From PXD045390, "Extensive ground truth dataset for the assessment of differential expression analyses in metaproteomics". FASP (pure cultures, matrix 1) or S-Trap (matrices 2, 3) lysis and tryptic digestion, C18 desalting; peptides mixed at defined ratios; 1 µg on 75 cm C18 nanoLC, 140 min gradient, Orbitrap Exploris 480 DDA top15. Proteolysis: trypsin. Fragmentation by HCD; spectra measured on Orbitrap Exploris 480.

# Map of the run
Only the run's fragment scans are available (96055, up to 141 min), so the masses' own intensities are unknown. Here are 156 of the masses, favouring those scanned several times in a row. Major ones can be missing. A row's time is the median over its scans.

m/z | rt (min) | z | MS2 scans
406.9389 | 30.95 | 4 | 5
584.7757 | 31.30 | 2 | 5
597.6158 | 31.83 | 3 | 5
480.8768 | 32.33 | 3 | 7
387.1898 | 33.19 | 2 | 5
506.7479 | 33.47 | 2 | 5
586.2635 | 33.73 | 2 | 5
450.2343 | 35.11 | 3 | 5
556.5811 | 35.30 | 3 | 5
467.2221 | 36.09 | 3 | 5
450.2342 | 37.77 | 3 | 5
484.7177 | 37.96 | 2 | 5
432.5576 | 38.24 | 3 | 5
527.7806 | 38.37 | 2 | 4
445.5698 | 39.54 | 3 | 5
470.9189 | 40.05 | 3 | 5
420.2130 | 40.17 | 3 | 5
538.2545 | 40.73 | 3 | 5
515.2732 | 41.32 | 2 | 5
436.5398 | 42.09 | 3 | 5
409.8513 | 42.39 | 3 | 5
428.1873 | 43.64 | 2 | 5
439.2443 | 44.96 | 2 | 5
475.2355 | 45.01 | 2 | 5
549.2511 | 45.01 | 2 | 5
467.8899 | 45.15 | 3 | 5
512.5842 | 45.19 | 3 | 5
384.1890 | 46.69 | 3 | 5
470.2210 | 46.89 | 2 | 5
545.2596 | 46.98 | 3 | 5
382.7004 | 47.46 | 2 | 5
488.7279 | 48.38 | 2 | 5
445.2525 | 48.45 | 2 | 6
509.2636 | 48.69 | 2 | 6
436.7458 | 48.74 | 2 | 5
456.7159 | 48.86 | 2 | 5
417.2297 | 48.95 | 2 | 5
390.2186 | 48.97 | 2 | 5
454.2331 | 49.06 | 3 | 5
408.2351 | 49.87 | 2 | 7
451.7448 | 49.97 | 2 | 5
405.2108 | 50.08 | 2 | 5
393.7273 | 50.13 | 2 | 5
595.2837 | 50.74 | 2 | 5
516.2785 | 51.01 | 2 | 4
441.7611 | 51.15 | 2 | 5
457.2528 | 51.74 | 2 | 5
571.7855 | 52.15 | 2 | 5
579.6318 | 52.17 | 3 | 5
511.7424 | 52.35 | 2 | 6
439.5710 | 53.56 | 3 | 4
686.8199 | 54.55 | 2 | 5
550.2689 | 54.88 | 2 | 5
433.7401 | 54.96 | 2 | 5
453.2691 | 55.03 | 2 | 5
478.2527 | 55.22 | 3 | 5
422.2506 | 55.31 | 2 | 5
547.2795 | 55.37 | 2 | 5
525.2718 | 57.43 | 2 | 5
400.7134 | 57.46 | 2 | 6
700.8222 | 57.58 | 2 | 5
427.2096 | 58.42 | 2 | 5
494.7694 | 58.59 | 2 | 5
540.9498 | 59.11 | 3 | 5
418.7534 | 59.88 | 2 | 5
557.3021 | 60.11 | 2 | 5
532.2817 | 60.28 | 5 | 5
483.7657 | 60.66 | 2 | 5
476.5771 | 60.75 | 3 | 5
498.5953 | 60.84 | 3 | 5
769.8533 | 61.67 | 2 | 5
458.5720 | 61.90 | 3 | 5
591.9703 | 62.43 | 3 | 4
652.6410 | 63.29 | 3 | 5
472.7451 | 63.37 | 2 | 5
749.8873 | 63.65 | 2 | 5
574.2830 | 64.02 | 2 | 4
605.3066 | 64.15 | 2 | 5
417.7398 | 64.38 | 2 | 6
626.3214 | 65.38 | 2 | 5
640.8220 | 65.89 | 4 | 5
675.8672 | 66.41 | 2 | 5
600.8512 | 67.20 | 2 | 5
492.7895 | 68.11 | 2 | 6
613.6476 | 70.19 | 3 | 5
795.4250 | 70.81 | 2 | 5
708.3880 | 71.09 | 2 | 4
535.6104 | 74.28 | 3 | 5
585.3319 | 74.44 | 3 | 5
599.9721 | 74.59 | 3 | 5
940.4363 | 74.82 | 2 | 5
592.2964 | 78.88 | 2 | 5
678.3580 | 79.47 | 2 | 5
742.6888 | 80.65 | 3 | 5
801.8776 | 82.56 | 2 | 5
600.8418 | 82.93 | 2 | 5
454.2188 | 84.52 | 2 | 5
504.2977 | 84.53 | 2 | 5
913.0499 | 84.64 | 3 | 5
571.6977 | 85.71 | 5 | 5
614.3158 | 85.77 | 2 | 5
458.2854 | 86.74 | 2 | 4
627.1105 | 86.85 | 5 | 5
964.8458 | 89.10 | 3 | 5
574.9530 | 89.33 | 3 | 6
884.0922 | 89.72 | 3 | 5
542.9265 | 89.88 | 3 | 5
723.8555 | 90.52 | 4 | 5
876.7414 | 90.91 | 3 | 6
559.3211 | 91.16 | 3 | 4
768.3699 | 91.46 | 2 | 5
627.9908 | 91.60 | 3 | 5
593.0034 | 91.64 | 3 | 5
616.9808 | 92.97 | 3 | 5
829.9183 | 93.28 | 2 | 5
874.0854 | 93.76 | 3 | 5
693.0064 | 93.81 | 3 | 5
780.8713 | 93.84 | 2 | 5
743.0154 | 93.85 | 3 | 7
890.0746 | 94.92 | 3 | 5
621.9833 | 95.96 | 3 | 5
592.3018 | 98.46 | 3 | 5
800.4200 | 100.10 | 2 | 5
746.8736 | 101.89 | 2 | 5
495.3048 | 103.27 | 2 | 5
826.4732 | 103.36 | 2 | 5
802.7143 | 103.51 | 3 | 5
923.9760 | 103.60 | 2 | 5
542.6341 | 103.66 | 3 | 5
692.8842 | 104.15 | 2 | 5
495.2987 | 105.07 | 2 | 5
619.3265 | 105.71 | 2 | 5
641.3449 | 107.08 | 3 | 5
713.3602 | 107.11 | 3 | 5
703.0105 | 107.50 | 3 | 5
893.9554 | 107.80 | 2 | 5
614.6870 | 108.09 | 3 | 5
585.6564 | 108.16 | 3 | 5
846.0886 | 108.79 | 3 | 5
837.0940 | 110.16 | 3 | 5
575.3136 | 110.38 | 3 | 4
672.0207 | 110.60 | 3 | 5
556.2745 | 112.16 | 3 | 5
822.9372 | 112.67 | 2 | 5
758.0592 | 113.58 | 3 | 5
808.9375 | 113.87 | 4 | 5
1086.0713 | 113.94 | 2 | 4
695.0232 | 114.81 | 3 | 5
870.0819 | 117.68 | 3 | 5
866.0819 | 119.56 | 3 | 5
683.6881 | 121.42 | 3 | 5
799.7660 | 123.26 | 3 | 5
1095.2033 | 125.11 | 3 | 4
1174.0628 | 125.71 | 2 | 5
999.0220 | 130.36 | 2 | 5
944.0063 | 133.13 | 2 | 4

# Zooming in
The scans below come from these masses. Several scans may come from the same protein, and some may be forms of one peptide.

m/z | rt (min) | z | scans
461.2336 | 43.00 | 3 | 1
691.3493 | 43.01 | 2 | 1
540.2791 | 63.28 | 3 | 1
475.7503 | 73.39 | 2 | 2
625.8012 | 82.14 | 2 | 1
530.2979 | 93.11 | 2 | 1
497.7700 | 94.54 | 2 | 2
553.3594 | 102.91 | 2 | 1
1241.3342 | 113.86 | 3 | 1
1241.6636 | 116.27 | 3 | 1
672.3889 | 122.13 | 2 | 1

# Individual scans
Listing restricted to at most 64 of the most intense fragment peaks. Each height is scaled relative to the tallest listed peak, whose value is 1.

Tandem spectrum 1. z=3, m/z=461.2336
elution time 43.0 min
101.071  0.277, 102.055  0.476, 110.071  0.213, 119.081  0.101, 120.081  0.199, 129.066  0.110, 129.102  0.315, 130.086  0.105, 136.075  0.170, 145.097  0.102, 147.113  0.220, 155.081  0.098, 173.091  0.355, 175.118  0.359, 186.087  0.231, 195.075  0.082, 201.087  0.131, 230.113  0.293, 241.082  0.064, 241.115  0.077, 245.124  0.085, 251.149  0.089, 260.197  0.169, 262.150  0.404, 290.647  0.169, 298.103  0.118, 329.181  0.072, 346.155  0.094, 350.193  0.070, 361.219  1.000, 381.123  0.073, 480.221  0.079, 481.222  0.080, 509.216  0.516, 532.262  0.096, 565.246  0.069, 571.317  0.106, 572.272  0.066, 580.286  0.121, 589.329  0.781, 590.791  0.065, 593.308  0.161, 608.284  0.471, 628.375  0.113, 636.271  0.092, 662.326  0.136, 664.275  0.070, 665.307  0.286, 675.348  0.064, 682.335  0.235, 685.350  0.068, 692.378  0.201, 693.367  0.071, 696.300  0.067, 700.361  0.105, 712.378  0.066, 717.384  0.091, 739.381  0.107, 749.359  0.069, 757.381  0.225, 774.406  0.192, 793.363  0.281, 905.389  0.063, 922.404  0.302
Assignments:
ion	m/z
y1 +R	175.118
y2 +S	262.150
y3 +V	361.219
y5 +EV	589.329
y6 +Q	717.384
y7 +G	774.406
b3 +KGC(+57.02)	346.155
b4 +Y	509.216
b5 +V	608.284
b6 +G	665.307
b7 +Q	793.363
b8 +E	922.404
y2-17	245.124
y5-18	571.317
y6-17	700.361
y6-18^2+	350.193
y7-17	757.381
a4	481.222
a5	580.286
GQ internal	186.087
GC(+57.02)Y internal	381.123
immonium Q	101.071
immonium E	102.055
immonium Y	136.075
Best candidate: KGC(+57.02)YVGQEVVSR
Est. probability: 0.99
Competing matches: none
Probably co-isolated: TQVISAM(+15.99)R/2 at m/z 461.25, with b2 230.113, b3 329.181, y4 480.221, y5 593.308, y6 692.378

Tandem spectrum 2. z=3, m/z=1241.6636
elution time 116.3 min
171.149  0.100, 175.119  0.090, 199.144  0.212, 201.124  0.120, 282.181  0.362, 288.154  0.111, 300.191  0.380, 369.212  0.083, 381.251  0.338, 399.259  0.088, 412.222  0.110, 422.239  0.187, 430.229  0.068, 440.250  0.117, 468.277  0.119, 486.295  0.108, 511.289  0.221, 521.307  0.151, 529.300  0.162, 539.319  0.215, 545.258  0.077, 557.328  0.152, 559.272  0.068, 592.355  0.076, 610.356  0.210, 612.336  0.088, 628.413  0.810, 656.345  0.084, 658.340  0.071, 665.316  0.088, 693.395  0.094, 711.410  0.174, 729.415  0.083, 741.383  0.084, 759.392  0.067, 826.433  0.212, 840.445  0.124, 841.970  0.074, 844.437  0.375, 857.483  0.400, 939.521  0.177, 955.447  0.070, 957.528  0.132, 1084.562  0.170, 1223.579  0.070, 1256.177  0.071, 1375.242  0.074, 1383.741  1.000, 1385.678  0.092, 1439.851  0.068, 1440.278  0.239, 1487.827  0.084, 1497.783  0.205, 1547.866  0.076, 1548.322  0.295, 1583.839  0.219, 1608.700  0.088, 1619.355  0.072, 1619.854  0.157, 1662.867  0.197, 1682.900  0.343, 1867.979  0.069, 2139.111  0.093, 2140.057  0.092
Assignments:
ion	m/z
y1 +R	175.119
y6	628.413
y9 +GGN(+0.98)	857.483
y18	1682.900
y18^2+	841.970
y27^2+	1256.177
y30^2+ +PGT	1383.741
y31^2+ +L	1440.278
y32^2+ +D	1497.783
y34^2+ +AT	1583.839
y35^2+ +A	1619.355
y36^2+ +S	1662.867
b2 +VV	199.144
b3 +T	300.191
b4 +V	399.259
b5 +S	486.295
b6 +A	557.328
b8 +AT	729.415
b9 +D	844.437
b10 +L	957.528
y9-17	840.445
y14-17^2+	656.345
y30-17^2+	1375.242
b3-18	282.181
b4-18	381.251
b5-18	468.277
b6-18	539.319
b7-18	610.356
b8-18	711.410
b9-18	826.433
b10-18	939.521
a2	171.149
VT internal	201.124
TVS internal	288.154
LPGT internal	369.212
y35^2+ isotope	1619.854
Best candidate: VVTVSAATDLPGTGTEITAAGKPVGTLGSVDGGN(+0.98)GLAIVR
Est. probability: 0.85
Competing matches: none

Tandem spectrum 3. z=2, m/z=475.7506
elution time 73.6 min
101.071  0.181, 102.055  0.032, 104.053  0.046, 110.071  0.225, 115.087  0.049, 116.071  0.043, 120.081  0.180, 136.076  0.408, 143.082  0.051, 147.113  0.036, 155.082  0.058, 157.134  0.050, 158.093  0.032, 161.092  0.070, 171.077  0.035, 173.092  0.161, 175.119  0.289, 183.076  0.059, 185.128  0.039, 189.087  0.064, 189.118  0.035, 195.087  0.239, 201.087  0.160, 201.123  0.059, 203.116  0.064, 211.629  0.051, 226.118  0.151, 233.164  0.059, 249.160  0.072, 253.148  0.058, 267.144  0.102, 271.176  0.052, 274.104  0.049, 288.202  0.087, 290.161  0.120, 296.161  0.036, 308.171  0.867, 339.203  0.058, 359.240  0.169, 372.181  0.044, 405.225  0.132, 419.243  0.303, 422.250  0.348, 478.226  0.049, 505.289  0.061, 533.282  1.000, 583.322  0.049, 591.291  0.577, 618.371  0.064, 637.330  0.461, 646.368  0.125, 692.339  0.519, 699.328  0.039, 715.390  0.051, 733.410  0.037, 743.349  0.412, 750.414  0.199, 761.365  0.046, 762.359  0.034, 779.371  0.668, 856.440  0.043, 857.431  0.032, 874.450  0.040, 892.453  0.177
Assignments:
ion	m/z
y1 +R	175.119
y2 +L	288.202
y3 +A	359.240
y5 +YD	637.330
y6 +L	750.414
b2 +EA	201.087
y1-17	158.093
y2-17	271.176
b2-18	183.076
b3-18	296.161
a1	102.055
a2	173.092
immonium Y	136.076
Best candidate: EALYDALR
Est. probability: 0.98
Competing matches: none
Probably co-isolated: HGIPQLSTGDMLR/3 at m/z 475.58, with b2 195.087, b3 308.171, b4 405.225, y3 419.243, b5 533.282, y5 591.291, b6 646.368, y6 692.339, y7 779.371, y8 892.453

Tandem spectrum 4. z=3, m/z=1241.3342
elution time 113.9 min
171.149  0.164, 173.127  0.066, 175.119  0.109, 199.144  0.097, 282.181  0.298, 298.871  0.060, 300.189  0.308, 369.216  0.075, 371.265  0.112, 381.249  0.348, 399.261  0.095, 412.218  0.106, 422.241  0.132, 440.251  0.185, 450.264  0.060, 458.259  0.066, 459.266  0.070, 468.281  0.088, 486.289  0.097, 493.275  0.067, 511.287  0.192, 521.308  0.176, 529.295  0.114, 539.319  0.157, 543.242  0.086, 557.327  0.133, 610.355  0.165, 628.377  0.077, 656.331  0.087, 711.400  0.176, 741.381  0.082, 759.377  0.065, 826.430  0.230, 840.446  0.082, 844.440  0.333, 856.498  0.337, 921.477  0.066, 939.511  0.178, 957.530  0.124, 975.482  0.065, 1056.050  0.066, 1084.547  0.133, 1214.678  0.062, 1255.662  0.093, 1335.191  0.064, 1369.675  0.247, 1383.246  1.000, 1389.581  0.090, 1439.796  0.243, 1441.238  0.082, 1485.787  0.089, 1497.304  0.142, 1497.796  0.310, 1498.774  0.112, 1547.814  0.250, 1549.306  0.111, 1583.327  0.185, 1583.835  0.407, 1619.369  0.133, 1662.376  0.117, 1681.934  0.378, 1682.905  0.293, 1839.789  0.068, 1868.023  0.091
Relative to scan 2, the neutral mass is about 0.99 Da lighter. The peaks in common include scan 2's b2, b3, b4, b5, b6, b9, b10 and y1. Shifted by that mass, divided by the ion's charge: that scan's y9 to 856.498, y18 to 1681.934, y27^2+ to 1255.662, y30^2+ to 1383.246, y31^2+ to 1439.796.
Assignments:
ion	m/z
y1 +R	175.119
y9	856.498
y16	1485.787
y18 +PV	1681.934
y27^2+	1255.662
y30^2+ +PGT	1383.246
y31^2+ +L	1439.796
y32^2+ +D	1497.304
y34^2+ +AT	1583.327
y36^2+ +SA	1662.376
b2 +VV	199.144
b3 +T	300.189
b4 +V	399.261
b5 +S	486.289
b6 +A	557.327
b7 +A	628.377
b9 +TD	844.440
b10 +L	957.530
b34^2+	1547.814
b3-18	282.181
b4-18	381.249
b5-18	468.281
b6-18	539.319
b7-18	610.355
b8-18	711.400
b9-18	826.430
b10-18	939.511
a2	171.149
a4	371.265
LPGT internal	369.216
PGTGTE internal	543.242
y32^2+ isotope	1497.796
y34^2+ isotope	1583.835
Best candidate: VVTVSAATDLPGTGTEITAAGKPVGTLGSVDGGNGLAIVR
Est. probability: 0.90
Competing matches: none

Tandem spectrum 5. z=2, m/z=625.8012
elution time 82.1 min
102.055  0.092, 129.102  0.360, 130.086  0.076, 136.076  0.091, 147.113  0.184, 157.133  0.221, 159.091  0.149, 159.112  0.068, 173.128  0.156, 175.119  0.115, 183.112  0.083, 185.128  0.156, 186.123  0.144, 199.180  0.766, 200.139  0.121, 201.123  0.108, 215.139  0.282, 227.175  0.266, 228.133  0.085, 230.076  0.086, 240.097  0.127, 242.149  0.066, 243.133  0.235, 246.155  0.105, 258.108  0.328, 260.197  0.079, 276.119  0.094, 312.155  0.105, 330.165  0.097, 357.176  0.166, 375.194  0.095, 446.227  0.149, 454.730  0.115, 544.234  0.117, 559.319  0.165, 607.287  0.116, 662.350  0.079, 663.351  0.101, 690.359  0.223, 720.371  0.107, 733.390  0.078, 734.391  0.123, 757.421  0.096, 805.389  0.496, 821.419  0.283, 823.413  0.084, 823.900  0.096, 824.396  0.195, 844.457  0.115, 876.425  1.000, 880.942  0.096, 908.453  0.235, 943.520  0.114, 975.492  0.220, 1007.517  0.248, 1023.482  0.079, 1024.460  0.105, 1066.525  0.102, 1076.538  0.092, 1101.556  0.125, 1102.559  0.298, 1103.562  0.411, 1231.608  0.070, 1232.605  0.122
Assignments:
ion	m/z
y1 +R	175.119
y2 +A	246.155
y5 +LAE	559.319
y6 +M	690.359
y9 +VAD	975.492
y10 +T	1076.538
b3 +SST	276.119
b5 +VA	446.227
b3-18	258.108
b4-18	357.176
immonium E	102.055
Best candidate: SSTVADMLAEAR
Est. probability: 0.90
Competing matches: none
Probably co-isolated: LESVTLDM(+15.99)LGR/2 at m/z 625.32, with b2 243.133, b3 330.165, y5 607.287, y6 720.371, y7 821.419, y9 1007.517

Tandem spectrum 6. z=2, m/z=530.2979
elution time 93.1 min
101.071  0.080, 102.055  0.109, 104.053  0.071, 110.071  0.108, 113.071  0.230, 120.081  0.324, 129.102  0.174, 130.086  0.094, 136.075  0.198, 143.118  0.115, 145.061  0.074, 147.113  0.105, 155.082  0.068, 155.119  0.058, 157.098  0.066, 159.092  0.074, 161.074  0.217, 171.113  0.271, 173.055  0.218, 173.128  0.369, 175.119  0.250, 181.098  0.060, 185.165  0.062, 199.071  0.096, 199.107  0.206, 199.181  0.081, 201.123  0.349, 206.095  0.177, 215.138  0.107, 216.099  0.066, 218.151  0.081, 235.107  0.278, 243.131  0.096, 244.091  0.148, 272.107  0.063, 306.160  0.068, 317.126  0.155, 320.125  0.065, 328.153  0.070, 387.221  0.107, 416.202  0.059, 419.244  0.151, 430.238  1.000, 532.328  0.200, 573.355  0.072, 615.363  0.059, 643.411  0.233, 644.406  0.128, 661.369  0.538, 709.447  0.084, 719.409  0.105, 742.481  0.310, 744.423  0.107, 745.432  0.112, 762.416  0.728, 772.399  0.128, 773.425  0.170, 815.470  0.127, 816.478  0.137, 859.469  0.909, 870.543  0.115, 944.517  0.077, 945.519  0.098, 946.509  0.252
Assignments:
ion	m/z
y1 +R	175.119
y2 +M	306.160
y3 +L	419.244
y4 +L	532.328
y5 +E	661.369
y6 +T	762.416
y7 +P	859.469
y7^2+	430.238
y8 +S	946.509
b2 +LS	201.123
a2	173.128
PT-28 internal	171.113
PT-18 internal	181.098
PT internal	199.107
PTE internal	328.153
immonium E	102.055
immonium M	104.053
Best candidate: LSPTELLMR
Est. probability: 0.99
Competing matches: none

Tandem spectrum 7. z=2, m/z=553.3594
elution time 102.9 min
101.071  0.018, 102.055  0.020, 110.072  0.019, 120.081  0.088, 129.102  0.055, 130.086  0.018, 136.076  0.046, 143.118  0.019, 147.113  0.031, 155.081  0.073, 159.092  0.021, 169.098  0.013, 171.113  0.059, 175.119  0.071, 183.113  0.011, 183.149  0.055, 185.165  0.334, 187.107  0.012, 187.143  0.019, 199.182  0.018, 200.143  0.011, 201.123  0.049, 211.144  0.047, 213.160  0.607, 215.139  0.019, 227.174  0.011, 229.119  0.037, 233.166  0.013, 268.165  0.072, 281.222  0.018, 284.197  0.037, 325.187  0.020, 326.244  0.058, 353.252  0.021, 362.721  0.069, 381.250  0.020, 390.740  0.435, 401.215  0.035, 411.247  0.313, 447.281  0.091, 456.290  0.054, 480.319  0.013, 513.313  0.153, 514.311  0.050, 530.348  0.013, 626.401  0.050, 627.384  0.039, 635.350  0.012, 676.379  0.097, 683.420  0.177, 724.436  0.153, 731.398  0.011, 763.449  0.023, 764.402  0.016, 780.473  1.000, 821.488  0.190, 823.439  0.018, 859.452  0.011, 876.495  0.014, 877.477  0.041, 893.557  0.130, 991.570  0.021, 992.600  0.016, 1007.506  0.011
Assignments:
ion	m/z
y1 +R	175.119
y4 +PAI	456.290
y5 +G	513.313
y6 +L	626.401
y7 +G	683.420
y8 +P	780.473
y8^2+	390.740
y9 +L	893.557
y9^2+	447.281
b2 +LV	213.160
b3 +L	326.244
b5 +PG	480.319
y8-17	763.449
a2	185.165
PG internal	155.081
PA internal	169.098
LP-28 internal	183.149
LP internal	211.144
LPG internal	268.165
PGLG internal	325.187
Best candidate: LVLPGLGPAIR
Est. probability: 0.99
Competing matches: none
Probably co-isolated: IGLPPILPER/2 at m/z 552.84, with b2 171.113, b3 284.197, b4 381.250, y3 401.215, y5 627.384, y6 724.436, y7 821.488

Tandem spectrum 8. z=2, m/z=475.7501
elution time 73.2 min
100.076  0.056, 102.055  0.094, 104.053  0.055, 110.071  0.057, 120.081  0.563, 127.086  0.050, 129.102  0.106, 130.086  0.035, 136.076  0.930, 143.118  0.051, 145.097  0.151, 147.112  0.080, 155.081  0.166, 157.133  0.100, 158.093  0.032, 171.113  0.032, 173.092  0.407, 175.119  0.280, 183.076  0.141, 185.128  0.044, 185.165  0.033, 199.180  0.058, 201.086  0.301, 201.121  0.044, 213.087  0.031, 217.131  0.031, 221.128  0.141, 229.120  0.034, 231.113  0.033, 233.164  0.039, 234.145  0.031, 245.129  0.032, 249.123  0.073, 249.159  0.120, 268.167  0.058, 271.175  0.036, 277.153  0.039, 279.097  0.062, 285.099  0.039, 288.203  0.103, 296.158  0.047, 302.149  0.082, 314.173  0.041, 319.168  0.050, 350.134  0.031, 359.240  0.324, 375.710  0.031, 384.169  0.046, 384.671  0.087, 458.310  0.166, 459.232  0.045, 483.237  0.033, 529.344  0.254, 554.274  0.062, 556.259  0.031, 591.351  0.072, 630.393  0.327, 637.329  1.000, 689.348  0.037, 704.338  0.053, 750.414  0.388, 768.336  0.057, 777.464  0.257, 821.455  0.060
Same precursor as scan 3 and at about the same time. Recurring here: that scan's b2, y1, y2, y3, y5 and y6.
Assignments:
ion	m/z
y1 +R	175.119
y2 +L	288.203
y3 +A	359.240
y5 +YD	637.329
y5^2+	319.168
y6 +L	750.414
y6^2+	375.710
y7 +A	821.455
b2 +EA	201.086
b3 +L	314.173
y1-17	158.093
y2-17	271.175
b2-18	183.076
b3-18	296.158
a1	102.055
a2	173.092
AL-28 internal	157.133
AL internal	185.128
LY-28 internal	249.159
LY internal	277.153
YD internal	279.097
YDA internal	350.134
immonium Y	136.076
Best candidate: EALYDALR
Est. probability: 0.98
Competing matches: none
Probably co-isolated: M(+15.99)HVVAYDPFLSK/3 at m/z 474.91, with y1 147.112, y2 234.145, b2 285.099, b3 384.169, b4 483.237, b5 554.274, y5 591.351

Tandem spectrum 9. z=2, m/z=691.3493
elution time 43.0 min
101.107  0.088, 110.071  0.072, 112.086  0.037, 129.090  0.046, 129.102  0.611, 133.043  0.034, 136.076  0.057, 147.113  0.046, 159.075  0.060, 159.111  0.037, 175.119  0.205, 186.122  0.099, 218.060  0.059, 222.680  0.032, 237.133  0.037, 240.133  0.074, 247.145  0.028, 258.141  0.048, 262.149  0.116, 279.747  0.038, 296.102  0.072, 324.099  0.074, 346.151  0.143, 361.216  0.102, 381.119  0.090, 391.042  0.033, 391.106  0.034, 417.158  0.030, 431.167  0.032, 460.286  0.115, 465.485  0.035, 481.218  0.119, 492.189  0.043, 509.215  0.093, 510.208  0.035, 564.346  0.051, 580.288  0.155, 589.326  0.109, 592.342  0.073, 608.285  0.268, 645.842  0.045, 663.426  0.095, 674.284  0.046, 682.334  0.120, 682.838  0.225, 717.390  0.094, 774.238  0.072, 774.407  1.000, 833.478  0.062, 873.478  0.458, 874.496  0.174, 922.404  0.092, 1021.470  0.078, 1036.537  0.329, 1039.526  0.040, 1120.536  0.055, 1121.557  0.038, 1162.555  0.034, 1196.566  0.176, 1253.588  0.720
The same neutral mass as scan 1, in a different charge state and at about the same time. Recurring here: scan 1's b5, b8, y1, y2, y3, y5, y6 and y7.
Assignments:
ion	m/z
y1 +R	175.119
y2 +S	262.149
y3 +V	361.216
y4 +V	460.286
y5 +E	589.326
y6 +Q	717.390
y7 +G	774.407
y8 +V	873.478
y9 +Y	1036.537
y10 +C(+57.02)	1196.566
y11 +G	1253.588
b2 +KG	186.122
b3 +C(+57.02)	346.151
b4 +Y	509.215
b5 +V	608.285
b8 +GQE	922.404
b9 +V	1021.470
b10 +V	1120.536
b4-17	492.189
a1	101.107
a4	481.218
a5	580.288
precursor-18^2+	682.334
precursor-17^2+	682.838
GC(+57.02) internal	218.060
C(+57.02)Y-28 internal	296.102
C(+57.02)Y internal	324.099
GC(+57.02)Y internal	381.119
immonium R-17	112.086
immonium C(cam)	133.043
immonium Y	136.076
Best candidate: KGC(+57.02)YVGQEVVSR
Est. probability: 0.99
Competing matches: none

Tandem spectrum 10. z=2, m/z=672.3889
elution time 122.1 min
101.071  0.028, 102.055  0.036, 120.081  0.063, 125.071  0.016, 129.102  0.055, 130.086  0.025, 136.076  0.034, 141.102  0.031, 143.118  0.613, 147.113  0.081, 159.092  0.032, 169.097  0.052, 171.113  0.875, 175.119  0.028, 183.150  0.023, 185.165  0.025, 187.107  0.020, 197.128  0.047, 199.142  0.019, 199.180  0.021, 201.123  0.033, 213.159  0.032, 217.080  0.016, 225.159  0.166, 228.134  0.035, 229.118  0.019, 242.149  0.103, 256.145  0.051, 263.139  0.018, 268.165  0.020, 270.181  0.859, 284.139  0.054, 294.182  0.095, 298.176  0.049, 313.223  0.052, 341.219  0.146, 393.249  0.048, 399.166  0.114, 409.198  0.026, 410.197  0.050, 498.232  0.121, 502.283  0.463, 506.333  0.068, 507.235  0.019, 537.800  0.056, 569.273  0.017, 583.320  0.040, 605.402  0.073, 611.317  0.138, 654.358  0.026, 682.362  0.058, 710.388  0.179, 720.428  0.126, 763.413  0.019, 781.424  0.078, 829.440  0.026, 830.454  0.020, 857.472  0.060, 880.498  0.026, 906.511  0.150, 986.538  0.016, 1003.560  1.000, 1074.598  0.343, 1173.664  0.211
Assignments:
ion	m/z
y1 +K	147.113
y2 +F	294.182
y3 +V	393.249
y4 +L	506.333
y5 +V	605.402
y6 +D	720.428
y7 +W	906.511
y8 +P	1003.560
y8^2+	502.283
y9 +A	1074.598
y9^2+	537.800
y10 +V	1173.664
b2 +AV	171.113
b3 +V	270.181
b4 +A	341.219
y1-18	129.102
y1-17	130.086
y8-17	986.538
a2	143.118
a4	313.223
AP-28 internal	141.102
AP internal	169.097
VL-28 internal	185.165
VV internal	199.142
VL internal	213.159
PW-28 internal	256.145
VAP internal	268.165
PW internal	284.139
PWD internal	399.166
PWDV internal	498.232
PWDVL internal	611.317
PWDVLV internal	710.388
immonium F	120.081
immonium W	159.092
Best candidate: AVVAPWDVLVFK
Est. probability: 0.99
Competing matches: none

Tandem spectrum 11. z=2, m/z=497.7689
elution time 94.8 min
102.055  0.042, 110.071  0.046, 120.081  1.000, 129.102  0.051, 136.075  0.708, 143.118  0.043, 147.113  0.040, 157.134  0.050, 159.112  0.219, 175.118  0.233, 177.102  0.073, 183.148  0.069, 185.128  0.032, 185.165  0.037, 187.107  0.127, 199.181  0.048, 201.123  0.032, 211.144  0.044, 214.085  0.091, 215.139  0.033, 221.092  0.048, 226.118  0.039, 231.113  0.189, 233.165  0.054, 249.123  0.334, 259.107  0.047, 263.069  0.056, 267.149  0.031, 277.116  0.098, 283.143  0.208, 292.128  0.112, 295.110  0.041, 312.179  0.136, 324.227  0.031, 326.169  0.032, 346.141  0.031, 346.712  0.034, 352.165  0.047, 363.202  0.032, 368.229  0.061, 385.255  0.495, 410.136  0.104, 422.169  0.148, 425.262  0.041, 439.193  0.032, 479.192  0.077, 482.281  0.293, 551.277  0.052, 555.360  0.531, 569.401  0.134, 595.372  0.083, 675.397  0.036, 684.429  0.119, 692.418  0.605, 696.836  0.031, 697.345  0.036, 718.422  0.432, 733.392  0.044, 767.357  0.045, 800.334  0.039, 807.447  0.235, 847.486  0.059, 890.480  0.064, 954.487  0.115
Assignments:
ion	m/z
y1 +R	175.118
y3 +PL	385.255
y5 +GL	555.360
y6 +Y	718.422
b2 +EF	277.116
y3-17	368.229
b2-18	259.107
b3-18	422.169
b4-18	479.192
a1	102.055
a2	249.123
LP-28 internal	183.148
LP internal	211.144
YG internal	221.092
LPL internal	324.227
immonium F	120.081
immonium Y	136.075
Best candidate: EFYGLPLR
Est. probability: 0.95
Competing matches: none
Probably co-isolated: VSGFFM(+15.99)DPLGIHR/3 at m/z 497.92, with b2 187.107, y2 312.179, y3 425.262, y4 482.281, y6 692.418, y7 807.447

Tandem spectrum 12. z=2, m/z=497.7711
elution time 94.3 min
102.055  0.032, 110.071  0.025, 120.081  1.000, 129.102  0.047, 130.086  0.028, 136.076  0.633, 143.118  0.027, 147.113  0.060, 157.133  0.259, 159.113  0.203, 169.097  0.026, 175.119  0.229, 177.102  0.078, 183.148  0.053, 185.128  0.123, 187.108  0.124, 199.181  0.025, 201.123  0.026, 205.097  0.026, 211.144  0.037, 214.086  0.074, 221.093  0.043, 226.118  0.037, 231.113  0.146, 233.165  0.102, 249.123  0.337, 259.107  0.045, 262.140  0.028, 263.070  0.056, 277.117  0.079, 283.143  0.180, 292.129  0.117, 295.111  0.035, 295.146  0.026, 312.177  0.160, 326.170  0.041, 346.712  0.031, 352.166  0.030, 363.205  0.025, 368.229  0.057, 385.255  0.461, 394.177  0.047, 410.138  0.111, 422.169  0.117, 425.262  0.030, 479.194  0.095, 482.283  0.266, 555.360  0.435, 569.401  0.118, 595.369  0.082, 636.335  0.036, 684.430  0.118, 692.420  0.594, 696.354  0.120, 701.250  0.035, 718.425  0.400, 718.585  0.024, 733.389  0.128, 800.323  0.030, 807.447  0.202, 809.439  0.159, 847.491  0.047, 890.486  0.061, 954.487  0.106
Same precursor as scan 11 and at about the same time. Shared peaks include scan 11's b2, y1, y3, y5 and y6.
Assignments:
ion	m/z
y1 +R	175.119
y3 +PL	385.255
y5 +GL	555.360
y6 +Y	718.425
b2 +EF	277.117
y3-17	368.229
b2-18	259.107
b3-18	422.169
b4-18	479.194
a1	102.055
a2	249.123
LP-28 internal	183.148
LP internal	211.144
YG internal	221.093
immonium F	120.081
immonium Y	136.076
Best candidate: EFYGLPLR
Est. probability: 0.90
Competing matches: none
Probably co-isolated: VSGFFM(+15.99)DPLGIHR/3 at m/z 497.92, with b2 187.108, y2 312.177, y3 425.262, y4 482.283, y5 595.369, y6 692.420, b7 800.323, y7 807.447, y8 954.487

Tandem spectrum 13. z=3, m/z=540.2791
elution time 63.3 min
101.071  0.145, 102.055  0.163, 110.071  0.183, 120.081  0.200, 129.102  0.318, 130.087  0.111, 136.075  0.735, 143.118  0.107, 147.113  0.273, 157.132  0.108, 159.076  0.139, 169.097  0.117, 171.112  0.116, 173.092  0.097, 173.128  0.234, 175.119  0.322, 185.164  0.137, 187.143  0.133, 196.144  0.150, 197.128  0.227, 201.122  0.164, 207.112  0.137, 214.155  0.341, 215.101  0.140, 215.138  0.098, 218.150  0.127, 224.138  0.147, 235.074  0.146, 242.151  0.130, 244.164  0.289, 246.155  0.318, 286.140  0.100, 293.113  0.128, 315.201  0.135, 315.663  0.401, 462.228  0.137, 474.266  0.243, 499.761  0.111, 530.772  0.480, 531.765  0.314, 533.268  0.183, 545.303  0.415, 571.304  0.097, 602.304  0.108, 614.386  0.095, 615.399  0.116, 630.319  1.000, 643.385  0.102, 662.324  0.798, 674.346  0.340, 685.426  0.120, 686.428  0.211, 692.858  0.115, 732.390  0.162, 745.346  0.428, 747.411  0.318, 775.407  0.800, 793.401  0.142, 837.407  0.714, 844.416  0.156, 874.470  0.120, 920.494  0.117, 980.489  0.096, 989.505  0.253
Assignments:
ion	m/z
y1 +R	175.119
y2 +A	246.155
y4 +TD	462.228
y5 +A	533.268
y6 +P	630.319
y6^2+	315.663
y7 +D	745.346
y8 +V	844.416
b6	662.324
b7 +I	775.407
b8 +V	874.470
b9 +D	989.505
a7	747.411
immonium E	102.055
immonium F	120.081
Best candidate: RFTEAGIVDPATDAR
Est. probability: 0.99
Competing matches: none
Probably co-isolated: QLYEAALDR/2 at m/z 539.78, with b2 242.151, y4 474.266, y5 545.303, y6 674.346, y7 837.407

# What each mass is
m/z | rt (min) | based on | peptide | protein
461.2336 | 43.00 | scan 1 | KGC(+57.02)YVGQEVVSR | Aminomethyltransferase (Q1MJ40)
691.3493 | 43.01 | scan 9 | KGC(+57.02)YVGQEVVSR | Aminomethyltransferase (Q1MJ40)
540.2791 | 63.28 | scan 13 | RFTEAGIVDPATDAR | hemK
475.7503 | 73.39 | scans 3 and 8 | EALYDALR | Aminomethyltransferase (Q1MJ40)
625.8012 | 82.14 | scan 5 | SSTVADMLAEAR | hemK
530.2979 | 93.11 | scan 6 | LSPTELLMR | hemK
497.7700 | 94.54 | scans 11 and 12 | EFYGLPLR | hemK
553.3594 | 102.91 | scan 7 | LVLPGLGPAIR | Conserved hypothetical exported protein (Q1MAW8)
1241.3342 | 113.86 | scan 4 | VVTVSAATDLPGTGTEITAAGKPVGTLGSVDGGNGLAIVR | Aminomethyltransferase (Q1MJ40)
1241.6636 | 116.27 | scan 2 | VVTVSAATDLPGTGTEITAAGKPVGTLGSVDGGN(+0.98)GLAIVR | Aminomethyltransferase (Q1MJ40)
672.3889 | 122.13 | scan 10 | AVVAPWDVLVFK | Conserved hypothetical exported protein (Q1MAW8)

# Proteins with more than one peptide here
- Scans 1, 2, 3, 4, 8 and 9: 3 peptides of Aminomethyltransferase (RL1525, Q1MJ40, Rhizobium johnstonii). These scans cover residues 143-150, 184-195 and 206-245 of its 287 residues.
- Scans 5, 6, 11, 12 and 13: 4 peptides of Release factor glutamine methyltransferase (hemK, Q1MBB3, Rhizobium johnstonii). These scans cover residues 2-13, 15-29, 38-46 and 80-87 of its 286 residues.
- Scans 7 and 10: 2 peptides of Conserved hypothetical exported protein (RL4431, Q1MAW8, Rhizobium johnstonii). These scans cover residues 141-151 and 161-172 of its 176 residues.